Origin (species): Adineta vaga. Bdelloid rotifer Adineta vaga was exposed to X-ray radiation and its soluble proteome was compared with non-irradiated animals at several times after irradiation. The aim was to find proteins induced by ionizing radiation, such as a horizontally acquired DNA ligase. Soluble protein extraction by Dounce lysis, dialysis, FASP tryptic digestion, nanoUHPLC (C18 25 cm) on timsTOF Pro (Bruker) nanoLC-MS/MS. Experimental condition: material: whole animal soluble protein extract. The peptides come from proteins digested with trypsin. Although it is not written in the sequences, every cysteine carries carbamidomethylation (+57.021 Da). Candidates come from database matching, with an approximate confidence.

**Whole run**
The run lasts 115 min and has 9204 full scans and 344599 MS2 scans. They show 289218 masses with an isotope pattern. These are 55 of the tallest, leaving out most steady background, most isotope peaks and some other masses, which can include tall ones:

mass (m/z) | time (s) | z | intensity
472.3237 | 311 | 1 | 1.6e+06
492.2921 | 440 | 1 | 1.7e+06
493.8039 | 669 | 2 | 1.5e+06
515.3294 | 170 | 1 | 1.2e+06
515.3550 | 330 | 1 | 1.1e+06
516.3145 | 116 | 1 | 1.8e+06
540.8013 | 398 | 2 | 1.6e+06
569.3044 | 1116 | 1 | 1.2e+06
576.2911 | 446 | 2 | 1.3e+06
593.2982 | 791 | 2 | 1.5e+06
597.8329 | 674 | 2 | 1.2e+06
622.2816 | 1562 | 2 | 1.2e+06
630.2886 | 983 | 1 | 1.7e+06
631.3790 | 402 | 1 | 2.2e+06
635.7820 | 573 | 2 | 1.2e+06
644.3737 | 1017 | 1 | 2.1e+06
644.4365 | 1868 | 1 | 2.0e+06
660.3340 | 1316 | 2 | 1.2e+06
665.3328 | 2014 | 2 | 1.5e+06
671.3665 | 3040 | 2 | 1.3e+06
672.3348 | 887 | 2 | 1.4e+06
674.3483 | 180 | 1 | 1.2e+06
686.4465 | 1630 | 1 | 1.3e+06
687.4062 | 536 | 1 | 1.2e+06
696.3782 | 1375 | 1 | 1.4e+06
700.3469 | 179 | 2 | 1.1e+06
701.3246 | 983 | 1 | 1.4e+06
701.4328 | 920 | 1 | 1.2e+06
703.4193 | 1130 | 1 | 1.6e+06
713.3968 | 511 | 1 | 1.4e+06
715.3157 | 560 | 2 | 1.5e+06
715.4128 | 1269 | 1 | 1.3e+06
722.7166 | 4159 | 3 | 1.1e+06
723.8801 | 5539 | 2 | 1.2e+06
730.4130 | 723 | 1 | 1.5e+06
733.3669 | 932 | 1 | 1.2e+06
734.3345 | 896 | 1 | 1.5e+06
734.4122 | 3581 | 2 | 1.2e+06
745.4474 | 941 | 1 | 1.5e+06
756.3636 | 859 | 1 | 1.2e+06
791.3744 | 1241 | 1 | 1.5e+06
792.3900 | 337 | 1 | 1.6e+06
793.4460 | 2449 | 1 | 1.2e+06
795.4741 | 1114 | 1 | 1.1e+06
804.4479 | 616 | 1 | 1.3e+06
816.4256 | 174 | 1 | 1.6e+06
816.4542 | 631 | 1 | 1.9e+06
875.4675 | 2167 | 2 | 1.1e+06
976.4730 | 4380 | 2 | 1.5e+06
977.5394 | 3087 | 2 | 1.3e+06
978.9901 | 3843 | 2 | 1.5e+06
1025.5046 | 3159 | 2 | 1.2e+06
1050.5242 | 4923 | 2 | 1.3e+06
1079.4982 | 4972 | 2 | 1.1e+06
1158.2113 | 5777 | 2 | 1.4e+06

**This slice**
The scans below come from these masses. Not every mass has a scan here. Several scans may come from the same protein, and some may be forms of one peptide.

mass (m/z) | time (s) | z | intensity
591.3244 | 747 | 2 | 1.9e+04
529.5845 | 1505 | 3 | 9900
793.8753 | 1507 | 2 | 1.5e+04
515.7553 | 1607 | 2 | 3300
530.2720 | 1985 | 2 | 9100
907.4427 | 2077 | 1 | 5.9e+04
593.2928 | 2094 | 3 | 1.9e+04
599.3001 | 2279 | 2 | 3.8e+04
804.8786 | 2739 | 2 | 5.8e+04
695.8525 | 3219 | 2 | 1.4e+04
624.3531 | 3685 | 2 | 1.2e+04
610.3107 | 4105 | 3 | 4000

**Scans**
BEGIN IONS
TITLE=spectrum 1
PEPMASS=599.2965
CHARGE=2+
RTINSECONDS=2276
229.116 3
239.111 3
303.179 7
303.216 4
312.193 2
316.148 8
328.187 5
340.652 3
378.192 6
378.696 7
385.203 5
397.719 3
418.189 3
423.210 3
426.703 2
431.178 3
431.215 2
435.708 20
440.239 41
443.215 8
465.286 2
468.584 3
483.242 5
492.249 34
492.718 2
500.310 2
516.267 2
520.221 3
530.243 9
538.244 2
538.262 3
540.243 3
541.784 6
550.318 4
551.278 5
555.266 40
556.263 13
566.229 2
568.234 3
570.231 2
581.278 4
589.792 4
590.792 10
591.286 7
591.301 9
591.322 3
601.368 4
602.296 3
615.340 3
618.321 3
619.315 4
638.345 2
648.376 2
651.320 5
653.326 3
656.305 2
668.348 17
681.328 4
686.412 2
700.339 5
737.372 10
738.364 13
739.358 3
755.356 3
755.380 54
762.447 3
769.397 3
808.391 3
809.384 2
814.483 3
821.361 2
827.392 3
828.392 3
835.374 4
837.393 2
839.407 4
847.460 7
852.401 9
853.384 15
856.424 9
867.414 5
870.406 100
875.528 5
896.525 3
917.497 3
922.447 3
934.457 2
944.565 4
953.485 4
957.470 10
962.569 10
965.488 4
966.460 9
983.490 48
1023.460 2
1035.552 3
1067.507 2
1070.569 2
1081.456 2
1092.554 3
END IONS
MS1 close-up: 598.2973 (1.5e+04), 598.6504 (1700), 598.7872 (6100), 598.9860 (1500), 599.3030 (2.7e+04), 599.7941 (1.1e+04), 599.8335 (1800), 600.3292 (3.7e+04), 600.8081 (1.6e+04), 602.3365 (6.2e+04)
Annotated peaks: y2 +QR = 303.18, y3 +H = 440.24, y4 +D = 555.27, y5 +L = 668.35, y6 +S = 755.38, y6++ = 378.19, y7 +D = 870.41, y7++ = 435.71, y8 +L = 983.49, y8++ = 492.25, y9++ +V = 541.78, b3 +DVL = 328.19, b4 +D = 443.22, b5 +S = 530.24, y3-NH3 = 423.21, y4-NH3 = 538.24, y5-NH3 = 651.32, y6-H2O = 737.37, y7-H2O = 852.40, y7-NH3 = 853.38, y7-H2O++ = 426.70, y8-H2O = 965.49, y8-NH3 = 966.46, y8-H2O++ = 483.24, p-NH3++ = 590.79, int LD = 229.12, int LDS = 316.15, int DSLD = 431.18
Hits:
1. DVLDSLDHQR (99%)
Protein: Nuclear pore complex protein Nup98-Nup96 (XAT740_LOCUS28561, A0A815DEJ0, Adineta ricciae)

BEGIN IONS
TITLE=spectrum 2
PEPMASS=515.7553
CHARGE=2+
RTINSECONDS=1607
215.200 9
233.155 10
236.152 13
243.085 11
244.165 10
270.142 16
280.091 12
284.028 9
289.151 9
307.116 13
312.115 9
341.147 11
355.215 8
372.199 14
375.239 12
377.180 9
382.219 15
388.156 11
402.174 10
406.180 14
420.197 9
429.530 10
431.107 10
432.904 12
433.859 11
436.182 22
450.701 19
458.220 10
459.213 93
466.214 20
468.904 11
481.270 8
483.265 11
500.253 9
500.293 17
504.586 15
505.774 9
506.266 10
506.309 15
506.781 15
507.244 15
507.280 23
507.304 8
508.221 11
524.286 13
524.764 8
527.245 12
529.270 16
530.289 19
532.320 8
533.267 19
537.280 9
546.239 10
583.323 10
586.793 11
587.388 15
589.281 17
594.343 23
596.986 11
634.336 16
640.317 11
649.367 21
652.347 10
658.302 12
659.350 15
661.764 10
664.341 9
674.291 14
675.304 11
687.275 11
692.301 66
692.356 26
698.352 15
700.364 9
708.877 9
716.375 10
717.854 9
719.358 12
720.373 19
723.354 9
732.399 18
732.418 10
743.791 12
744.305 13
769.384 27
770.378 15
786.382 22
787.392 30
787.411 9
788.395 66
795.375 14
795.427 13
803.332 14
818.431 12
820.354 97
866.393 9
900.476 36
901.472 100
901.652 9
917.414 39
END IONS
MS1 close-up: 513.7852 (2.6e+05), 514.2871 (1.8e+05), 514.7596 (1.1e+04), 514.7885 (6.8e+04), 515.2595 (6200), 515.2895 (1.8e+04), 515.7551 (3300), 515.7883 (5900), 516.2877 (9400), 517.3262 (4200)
Annotated peaks: none
Hits: not identified

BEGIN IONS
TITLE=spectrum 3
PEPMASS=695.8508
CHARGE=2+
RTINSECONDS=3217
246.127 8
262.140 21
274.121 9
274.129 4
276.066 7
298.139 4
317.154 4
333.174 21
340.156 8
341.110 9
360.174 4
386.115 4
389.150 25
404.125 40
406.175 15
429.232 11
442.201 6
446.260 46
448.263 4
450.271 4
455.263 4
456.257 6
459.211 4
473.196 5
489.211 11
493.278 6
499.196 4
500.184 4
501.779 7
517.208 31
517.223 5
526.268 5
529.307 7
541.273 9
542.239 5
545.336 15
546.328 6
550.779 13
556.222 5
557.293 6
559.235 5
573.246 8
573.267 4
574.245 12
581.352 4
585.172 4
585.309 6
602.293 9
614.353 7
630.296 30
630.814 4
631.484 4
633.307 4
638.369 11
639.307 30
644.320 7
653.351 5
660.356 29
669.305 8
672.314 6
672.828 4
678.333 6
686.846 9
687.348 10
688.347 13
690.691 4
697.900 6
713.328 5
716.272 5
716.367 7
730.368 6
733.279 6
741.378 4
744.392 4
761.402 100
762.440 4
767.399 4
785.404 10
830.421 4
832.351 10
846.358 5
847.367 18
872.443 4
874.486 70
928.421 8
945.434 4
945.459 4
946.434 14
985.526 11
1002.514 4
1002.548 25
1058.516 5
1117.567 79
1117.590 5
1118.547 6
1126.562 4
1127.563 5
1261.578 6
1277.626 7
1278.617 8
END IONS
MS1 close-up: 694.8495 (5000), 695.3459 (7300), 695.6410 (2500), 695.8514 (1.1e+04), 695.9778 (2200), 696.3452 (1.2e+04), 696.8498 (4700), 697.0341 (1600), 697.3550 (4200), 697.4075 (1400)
Annotated peaks: y2 +DK = 262.14, y3 +A = 333.17, y4 +I = 446.26, y5 +V = 545.34, y6 +D = 660.36, y7 +T = 761.40, y8 +L = 874.49, y9 +Q = 1002.55, y9++ = 501.78, y10 +D = 1117.57, y11++ +C = 639.31, b2 +LC = 274.12, b3 +D = 389.15, b4 +Q = 517.21, b5 +L = 630.30, b7 +TD = 846.36, b8 +V = 945.43, b9 +I = 1058.52, y4-NH3 = 429.23, y9-NH3 = 985.53, y10-NH3++ = 550.78, b4-H2O = 499.20, b4-NH3 = 500.18, b6-H2O = 713.33, b8-NH3 = 928.42, a2 = 246.13, a4 = 489.21, a5 = 602.29, p-H2O++ = 686.85, int CD = 276.07, int CDQ = 404.13, p-H2O++ isotope = 687.35
Hits:
1. LCDQLTDVIADK (99%)
Protein: Nuclear pore complex protein Nup98-Nup96 (XAT740_LOCUS28561, A0A815DEJ0, Adineta ricciae)

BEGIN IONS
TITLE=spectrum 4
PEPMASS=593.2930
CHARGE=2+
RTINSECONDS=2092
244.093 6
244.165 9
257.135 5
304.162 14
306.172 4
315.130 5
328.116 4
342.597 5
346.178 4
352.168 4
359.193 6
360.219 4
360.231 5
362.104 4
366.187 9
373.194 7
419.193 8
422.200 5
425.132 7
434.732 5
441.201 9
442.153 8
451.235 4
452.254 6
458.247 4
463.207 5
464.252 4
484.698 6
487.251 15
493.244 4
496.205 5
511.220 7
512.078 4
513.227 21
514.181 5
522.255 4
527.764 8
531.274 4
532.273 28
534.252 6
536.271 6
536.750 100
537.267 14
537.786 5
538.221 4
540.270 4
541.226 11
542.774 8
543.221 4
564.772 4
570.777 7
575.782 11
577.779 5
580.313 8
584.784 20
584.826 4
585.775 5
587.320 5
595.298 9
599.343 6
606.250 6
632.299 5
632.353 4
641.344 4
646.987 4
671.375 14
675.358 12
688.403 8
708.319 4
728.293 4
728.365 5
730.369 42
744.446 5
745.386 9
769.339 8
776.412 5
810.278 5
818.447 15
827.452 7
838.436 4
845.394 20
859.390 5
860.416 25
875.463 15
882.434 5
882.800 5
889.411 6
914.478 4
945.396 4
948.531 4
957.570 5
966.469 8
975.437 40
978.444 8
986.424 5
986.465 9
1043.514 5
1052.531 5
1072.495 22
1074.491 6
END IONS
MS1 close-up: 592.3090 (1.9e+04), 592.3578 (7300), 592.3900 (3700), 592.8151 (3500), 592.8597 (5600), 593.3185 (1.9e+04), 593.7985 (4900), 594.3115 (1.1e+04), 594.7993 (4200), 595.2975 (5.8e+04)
Annotated peaks: y2 +ER = 304.16, y3 +D = 419.19, y4 +L = 532.27, y7 +TEI = 875.46, b4 = 541.23, b7 +ILD = 882.43, p-NH3++ = 584.78
Hits:
1. FYTEILDER (60%)
2. anything else (40%)
Protein: Nuclear pore complex protein Nup98-Nup96 (XAT740_LOCUS28561, A0A815DEJ0, Adineta ricciae), if the peptide is right

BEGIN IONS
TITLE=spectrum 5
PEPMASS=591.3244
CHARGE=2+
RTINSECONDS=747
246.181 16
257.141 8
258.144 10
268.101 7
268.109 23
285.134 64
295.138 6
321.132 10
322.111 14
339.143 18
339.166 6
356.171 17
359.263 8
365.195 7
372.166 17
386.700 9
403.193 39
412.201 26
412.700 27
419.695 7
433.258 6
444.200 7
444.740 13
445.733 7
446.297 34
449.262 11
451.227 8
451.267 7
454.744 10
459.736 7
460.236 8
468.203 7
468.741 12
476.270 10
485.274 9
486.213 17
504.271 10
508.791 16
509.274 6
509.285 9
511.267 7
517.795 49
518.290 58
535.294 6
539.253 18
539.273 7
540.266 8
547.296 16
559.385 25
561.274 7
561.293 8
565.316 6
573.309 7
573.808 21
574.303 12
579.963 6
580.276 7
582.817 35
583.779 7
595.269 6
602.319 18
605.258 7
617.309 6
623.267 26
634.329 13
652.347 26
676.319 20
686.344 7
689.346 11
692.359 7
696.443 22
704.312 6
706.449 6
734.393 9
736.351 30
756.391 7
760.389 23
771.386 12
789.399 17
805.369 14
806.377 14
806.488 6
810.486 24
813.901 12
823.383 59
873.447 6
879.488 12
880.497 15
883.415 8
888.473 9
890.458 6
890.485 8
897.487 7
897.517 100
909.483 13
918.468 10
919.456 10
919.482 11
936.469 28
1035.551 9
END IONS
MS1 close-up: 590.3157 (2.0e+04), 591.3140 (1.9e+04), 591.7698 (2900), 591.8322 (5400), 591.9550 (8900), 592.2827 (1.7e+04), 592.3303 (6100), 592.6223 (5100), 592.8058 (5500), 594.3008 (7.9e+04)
Annotated peaks: y2 +VK = 246.18, y3 +I = 359.26, y4 +S = 446.30, y5 +L = 559.39, y6 +H = 696.44, y7 +N = 810.49, y8 +S = 897.52, y8++ = 449.26, y9++ +H = 517.80, b2 +FH = 285.13, b3 +S = 372.17, b4 +N = 486.21, b5 +H = 623.27, b6 +L = 736.35, b7 +S = 823.38, b7++ = 412.20, b8 +I = 936.47, b8++ = 468.74, b9 +V = 1035.55, y8-H2O = 879.49, y8-NH3 = 880.50, y9-H2O++ = 508.79, b4-H2O = 468.20, b5-H2O = 605.26, b7-H2O = 805.37, b7-H2O++ = 403.19, b8-H2O = 918.47, b8-NH3 = 919.46, b8-H2O++ = 459.74, b9-H2O++ = 509.27, a2 = 257.14, p-NH3++ = 582.82, int HSN-H2O = 321.13, int HSN = 339.14, int NHL = 365.20, int HLSI = 451.27, b7++ isotope = 412.70
Hits:
1. FHSNHLSIVK (99%)
Protein: Uncharacterized protein (XAT740_LOCUS42424, A0A815W850, Adineta ricciae)

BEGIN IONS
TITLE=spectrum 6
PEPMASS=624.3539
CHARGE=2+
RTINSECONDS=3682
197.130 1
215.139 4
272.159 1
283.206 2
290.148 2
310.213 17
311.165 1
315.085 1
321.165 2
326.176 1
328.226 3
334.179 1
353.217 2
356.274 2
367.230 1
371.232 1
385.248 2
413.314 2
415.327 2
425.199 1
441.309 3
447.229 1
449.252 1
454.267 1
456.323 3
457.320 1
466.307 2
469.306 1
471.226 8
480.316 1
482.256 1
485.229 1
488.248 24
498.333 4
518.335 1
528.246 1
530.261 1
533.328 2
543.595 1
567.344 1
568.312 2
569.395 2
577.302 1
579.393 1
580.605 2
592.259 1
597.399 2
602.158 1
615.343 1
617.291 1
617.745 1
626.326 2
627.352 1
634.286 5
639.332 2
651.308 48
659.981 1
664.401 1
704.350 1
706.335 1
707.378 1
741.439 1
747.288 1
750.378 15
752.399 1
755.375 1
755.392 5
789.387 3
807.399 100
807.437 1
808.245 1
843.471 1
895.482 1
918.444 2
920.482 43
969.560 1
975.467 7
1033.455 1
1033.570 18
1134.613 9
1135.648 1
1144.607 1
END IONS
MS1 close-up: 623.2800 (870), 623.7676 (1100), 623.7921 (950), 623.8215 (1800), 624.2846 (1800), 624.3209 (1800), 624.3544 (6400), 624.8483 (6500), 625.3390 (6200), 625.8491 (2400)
Annotated peaks: y2 +DR = 290.15, y4 +PT = 488.25, y5 +Y = 651.31, y6 +V = 750.38, y7 +G = 807.40, y8 +L = 920.48, y9 +L = 1033.57, y10 +T = 1134.61, b2 +IT = 215.14, b3 +L = 328.23, b4 +L = 441.31, b5 +G = 498.33, b6 +V = 597.40, y4-NH3 = 471.23, y5-NH3 = 634.29, y7-H2O = 789.39, b2-H2O = 197.13, b3-H2O = 310.21, b5-H2O = 480.32, b6-H2O = 579.39, a4 = 413.31, p-H2O++ = 615.34, int TLLG = 385.25
Hits:
1. ITLLGVYPTDR (99%)
Protein: Nuclear pore complex protein Nup98-Nup96 (XAT740_LOCUS28561, A0A815DEJ0, Adineta ricciae)

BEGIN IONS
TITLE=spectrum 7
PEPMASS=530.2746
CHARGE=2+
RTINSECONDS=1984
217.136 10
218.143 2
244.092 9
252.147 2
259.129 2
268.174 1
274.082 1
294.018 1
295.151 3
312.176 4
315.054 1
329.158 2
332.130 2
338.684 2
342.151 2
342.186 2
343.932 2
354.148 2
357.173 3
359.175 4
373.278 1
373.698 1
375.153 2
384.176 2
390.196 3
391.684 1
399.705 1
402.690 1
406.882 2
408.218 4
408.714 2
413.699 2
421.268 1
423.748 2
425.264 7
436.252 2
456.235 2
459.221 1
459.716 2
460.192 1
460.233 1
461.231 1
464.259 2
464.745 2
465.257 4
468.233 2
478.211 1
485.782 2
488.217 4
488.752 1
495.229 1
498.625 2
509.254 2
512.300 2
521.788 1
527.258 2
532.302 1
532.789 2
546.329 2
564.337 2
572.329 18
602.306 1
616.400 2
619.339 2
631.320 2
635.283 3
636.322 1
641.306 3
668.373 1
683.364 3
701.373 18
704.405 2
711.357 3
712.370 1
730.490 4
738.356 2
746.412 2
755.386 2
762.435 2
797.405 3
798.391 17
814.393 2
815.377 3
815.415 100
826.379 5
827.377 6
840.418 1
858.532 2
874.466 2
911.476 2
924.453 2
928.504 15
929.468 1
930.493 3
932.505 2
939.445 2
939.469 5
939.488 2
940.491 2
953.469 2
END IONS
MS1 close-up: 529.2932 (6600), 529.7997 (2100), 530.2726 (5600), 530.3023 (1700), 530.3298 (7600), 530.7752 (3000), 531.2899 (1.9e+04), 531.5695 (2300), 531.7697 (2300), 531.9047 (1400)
Annotated peaks: y2 +HR = 312.18, y3 +L = 425.26, y4 +F = 572.33, y5 +E = 701.37, y6 +N = 815.42, y6++ = 408.22, y7 +I = 928.50, y7++ = 464.75, b3 +MIN = 359.18, b4 +E = 488.22, b5 +F = 635.28, y2-NH3 = 295.15, y5-H2O = 683.36, y5-H2O++ = 342.19, y6-H2O = 797.41, y6-NH3 = 798.39, y6-NH3++ = 399.71, y7-NH3 = 911.48, y7-NH3++ = 456.24, b3-NH3 = 342.15, a2 = 217.14, int NE = 244.09, int EFLH = 527.26
Hits:
1. MINEFLHR (99%)
Protein: Nuclear pore complex protein Nup98-Nup96 (XAT740_LOCUS28561, A0A815DEJ0, Adineta ricciae)

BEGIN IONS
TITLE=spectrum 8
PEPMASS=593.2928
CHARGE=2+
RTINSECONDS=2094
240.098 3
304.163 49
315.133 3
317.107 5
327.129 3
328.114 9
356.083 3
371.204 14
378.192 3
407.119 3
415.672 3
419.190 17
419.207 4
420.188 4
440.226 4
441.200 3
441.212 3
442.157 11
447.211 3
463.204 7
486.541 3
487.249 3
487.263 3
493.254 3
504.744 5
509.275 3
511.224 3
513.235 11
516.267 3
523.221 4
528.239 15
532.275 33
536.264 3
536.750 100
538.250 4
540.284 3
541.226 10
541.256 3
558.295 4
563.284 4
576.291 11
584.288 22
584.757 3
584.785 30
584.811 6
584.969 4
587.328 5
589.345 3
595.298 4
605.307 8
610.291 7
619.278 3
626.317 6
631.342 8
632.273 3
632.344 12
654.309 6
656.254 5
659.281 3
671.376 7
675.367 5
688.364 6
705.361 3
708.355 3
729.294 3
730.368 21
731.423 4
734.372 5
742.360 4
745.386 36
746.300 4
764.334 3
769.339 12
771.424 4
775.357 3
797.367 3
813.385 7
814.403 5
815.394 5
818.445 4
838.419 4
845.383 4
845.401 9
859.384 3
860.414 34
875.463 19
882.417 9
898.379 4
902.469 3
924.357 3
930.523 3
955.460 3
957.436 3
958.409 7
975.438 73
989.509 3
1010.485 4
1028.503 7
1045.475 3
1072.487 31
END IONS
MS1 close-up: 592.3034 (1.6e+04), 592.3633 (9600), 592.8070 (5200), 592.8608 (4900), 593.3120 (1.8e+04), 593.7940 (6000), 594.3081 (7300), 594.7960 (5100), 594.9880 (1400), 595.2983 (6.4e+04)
Annotated peaks: y2 +ER = 304.16, y3 +D = 419.19, y4 +L = 532.28, y7 +TEI = 875.46, b4 = 541.23, b5 +I = 654.31, b7 +LD = 882.42, b4-H2O = 523.22, a4 = 513.24, a5 = 626.32, p-H2O++ = 584.29, p-NH3++ = 584.79
Hits:
1. FYTEILDER (45%)
2. anything else (55%)
Protein: Nuclear pore complex protein Nup98-Nup96 (XAT740_LOCUS28561, A0A815DEJ0, Adineta ricciae), if the peptide is right

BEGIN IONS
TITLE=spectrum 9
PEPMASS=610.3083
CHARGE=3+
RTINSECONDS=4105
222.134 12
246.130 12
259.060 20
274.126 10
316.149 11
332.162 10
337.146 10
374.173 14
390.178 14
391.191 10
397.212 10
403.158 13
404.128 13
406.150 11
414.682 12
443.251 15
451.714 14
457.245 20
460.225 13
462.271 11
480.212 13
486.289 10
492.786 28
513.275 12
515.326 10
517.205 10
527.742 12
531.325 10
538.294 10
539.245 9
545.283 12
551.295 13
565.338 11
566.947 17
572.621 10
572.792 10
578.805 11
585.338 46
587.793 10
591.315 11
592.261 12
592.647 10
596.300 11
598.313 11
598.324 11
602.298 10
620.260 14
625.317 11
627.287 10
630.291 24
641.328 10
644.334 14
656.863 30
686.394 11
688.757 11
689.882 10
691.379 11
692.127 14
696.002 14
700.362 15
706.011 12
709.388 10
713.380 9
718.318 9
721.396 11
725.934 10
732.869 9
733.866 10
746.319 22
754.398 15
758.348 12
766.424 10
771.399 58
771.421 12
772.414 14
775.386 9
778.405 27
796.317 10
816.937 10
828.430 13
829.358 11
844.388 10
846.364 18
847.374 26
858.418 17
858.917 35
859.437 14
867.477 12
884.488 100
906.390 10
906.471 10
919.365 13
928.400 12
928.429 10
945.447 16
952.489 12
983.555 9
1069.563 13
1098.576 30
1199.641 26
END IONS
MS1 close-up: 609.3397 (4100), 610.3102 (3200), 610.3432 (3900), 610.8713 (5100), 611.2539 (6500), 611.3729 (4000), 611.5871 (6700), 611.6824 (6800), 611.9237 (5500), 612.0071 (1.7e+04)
Relative to scan 3, the neutral mass is about 438.22 Da heavier. The peaks in common include scan 3's b2, b4, b5, b7 and b8. Moved by the same mass: that scan's y2 to 700.36 (y5 here), y3 to 771.40 (y6 here), y4 to 884.49 (y7 here), y5 to 983.56 (y8 here), y6 to 1098.58 (y9 here).
Annotated peaks: y3 +YFK = 457.25, y4 +K = 585.34, y5 +D = 700.36, y6 +A = 771.40, y7 +I = 884.49, y8 +V = 983.56, y9 +D = 1098.58, y10 +T = 1199.64, y11++ +L = 656.86, y13++ +DQ = 778.41, y14++ +C = 858.42, b2 +LC = 274.13, b4 +DQ = 517.21, b5 +L = 630.29, b7 +TD = 846.36, b8 +V = 945.45, y7-NH3 = 867.48, y10-H2O++ = 591.32, b8-NH3 = 928.40, a2 = 246.13, a5 = 602.30, int TDV = 316.15, y14++ isotope = 858.92
Hits:
1. LCDQLTDVIADKYFK (99%)
Protein: Nuclear pore complex protein Nup98-Nup96 (XAT740_LOCUS28561, A0A815DEJ0, Adineta ricciae)

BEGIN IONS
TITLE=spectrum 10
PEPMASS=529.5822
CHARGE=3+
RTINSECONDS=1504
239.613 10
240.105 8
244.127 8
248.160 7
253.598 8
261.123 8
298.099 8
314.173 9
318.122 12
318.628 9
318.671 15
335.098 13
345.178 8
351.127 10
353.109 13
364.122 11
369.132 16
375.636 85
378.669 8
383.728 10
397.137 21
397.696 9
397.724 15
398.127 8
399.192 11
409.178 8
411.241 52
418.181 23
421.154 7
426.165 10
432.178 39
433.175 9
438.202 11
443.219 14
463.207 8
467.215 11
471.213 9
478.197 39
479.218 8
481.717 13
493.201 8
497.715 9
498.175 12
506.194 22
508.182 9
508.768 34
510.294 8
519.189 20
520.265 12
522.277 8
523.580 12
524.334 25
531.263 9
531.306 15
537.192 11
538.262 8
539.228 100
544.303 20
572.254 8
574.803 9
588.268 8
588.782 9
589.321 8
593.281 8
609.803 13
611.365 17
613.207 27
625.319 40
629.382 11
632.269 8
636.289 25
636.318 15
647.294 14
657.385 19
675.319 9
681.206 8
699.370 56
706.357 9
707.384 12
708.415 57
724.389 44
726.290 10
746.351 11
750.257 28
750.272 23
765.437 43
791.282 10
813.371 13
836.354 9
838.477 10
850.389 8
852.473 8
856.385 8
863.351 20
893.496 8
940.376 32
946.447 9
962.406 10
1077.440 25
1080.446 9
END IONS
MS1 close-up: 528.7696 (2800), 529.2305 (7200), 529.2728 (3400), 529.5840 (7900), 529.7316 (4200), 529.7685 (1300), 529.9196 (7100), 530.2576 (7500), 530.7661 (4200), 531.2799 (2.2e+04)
Annotated peaks: y2 +TK = 248.16, y4 +VY = 510.29, y5 +D = 625.32, y6 +V = 724.39, y10++ = 609.80, b2 +HC = 298.10, b3 +A = 369.13, b4 +H = 506.19, b4++ = 253.60, b5++ +E = 318.12, b6 +D = 750.26, b6++ = 375.64, b7 +I = 863.35, b7++ = 432.18, b8 +V = 962.41, b8++ = 481.72, b9 +D = 1077.44, b9++ = 539.23, y11-H2O++ = 636.32, b3-H2O = 351.13, a4 = 478.20, p-H2O+++ = 523.58, int VDV = 314.17, int DVYT = 479.22, int CAHE = 498.18
Hits:
1. HCAHEDIVDVYTK (99%)
Protein: Nuclear pore complex protein Nup98-Nup96 (XAT740_LOCUS28561, A0A815DEJ0, Adineta ricciae)

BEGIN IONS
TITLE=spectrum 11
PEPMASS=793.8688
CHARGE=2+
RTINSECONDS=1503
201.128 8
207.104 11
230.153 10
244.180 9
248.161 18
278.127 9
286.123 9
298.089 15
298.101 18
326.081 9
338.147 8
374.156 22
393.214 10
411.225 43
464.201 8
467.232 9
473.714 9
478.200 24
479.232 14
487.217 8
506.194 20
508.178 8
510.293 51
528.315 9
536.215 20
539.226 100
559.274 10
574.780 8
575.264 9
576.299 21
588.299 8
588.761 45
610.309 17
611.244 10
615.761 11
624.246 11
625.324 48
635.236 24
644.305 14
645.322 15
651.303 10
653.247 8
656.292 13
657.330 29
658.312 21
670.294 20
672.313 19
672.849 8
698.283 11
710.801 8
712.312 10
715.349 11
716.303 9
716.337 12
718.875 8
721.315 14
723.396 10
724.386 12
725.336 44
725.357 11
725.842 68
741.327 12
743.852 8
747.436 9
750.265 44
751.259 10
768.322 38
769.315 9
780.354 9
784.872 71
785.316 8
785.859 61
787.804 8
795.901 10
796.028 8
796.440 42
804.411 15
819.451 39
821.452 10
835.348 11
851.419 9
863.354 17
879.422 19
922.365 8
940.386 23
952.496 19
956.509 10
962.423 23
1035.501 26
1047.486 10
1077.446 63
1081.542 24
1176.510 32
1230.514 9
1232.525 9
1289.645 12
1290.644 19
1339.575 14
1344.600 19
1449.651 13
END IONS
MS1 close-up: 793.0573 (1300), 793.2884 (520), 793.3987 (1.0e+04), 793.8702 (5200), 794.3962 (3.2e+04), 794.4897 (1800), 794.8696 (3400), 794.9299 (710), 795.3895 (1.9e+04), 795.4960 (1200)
The same neutral mass as scan 10, in a different charge state and at about the same time. The peaks in common include scan 10's b7, b8, b9, b9++, y2, y4, y5 and y6.
Annotated peaks: y2 +TK = 248.16, y3 +Y = 411.23, y4 +V = 510.29, y5 +D = 625.32, y6 +V = 724.39, y8 +DI = 952.50, y9 +E = 1081.54, y11 +AH = 1289.65, y11++ = 645.32, y12++ +C = 725.34, b2 +HC = 298.10, b4 +AH = 506.19, b5 +E = 635.24, b6 +D = 750.27, b7 +I = 863.35, b8 +V = 962.42, b9 +D = 1077.45, b9++ = 539.23, b10 +V = 1176.51, b10++ = 588.76, b11 +Y = 1339.58, b11++ = 670.29, y2-H2O = 230.15, y3-H2O = 393.21, y12-H2O++ = 716.34, a4 = 478.20, a7 = 835.35, p-H2O++ = 784.87, int AHE = 338.15, y12++ isotope = 725.84, y11 isotope = 1290.64
Hits:
1. HCAHEDIVDVYTK (99%)
Protein: Nuclear pore complex protein Nup98-Nup96 (XAT740_LOCUS28561, A0A815DEJ0, Adineta ricciae)

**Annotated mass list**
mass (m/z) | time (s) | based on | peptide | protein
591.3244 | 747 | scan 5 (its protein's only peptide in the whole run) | FHSNHLSIVK | Uncharacterized protein (A0A815W850) (rests on one peptide)
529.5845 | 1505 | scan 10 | HCAHEDIVDVYTK | Nuclear pore complex protein Nup98-Nup96 (A0A815DEJ0)
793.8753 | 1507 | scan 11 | HCAHEDIVDVYTK | Nuclear pore complex protein Nup98-Nup96 (A0A815DEJ0)
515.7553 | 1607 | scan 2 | unknown | -
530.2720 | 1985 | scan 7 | MINEFLHR | Nuclear pore complex protein Nup98-Nup96 (A0A815DEJ0)
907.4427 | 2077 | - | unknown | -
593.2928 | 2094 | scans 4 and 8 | FYTEILDER (uncertain) | Nuclear pore complex protein Nup98-Nup96 (A0A815DEJ0), if the peptide is right
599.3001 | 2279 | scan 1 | DVLDSLDHQR | Nuclear pore complex protein Nup98-Nup96 (A0A815DEJ0)
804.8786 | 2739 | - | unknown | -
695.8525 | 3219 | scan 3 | LCDQLTDVIADK | Nuclear pore complex protein Nup98-Nup96 (A0A815DEJ0)
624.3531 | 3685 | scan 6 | ITLLGVYPTDR | Nuclear pore complex protein Nup98-Nup96 (A0A815DEJ0)
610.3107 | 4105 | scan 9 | LCDQLTDVIADKYFK | Nuclear pore complex protein Nup98-Nup96 (A0A815DEJ0)

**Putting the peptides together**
- Scans 1, 3, 6, 7, 9, 10 and 11: 6 peptides of Nuclear pore complex protein Nup98-Nup96 (XAT740_LOCUS28561, A0A815DEJ0, Adineta ricciae). These scans cover residues 949-959, 1397-1409, 1578-1585, 1664-1673 and 1721-1735 of its 1735 residues. Scans 4 and 8 may belong here too.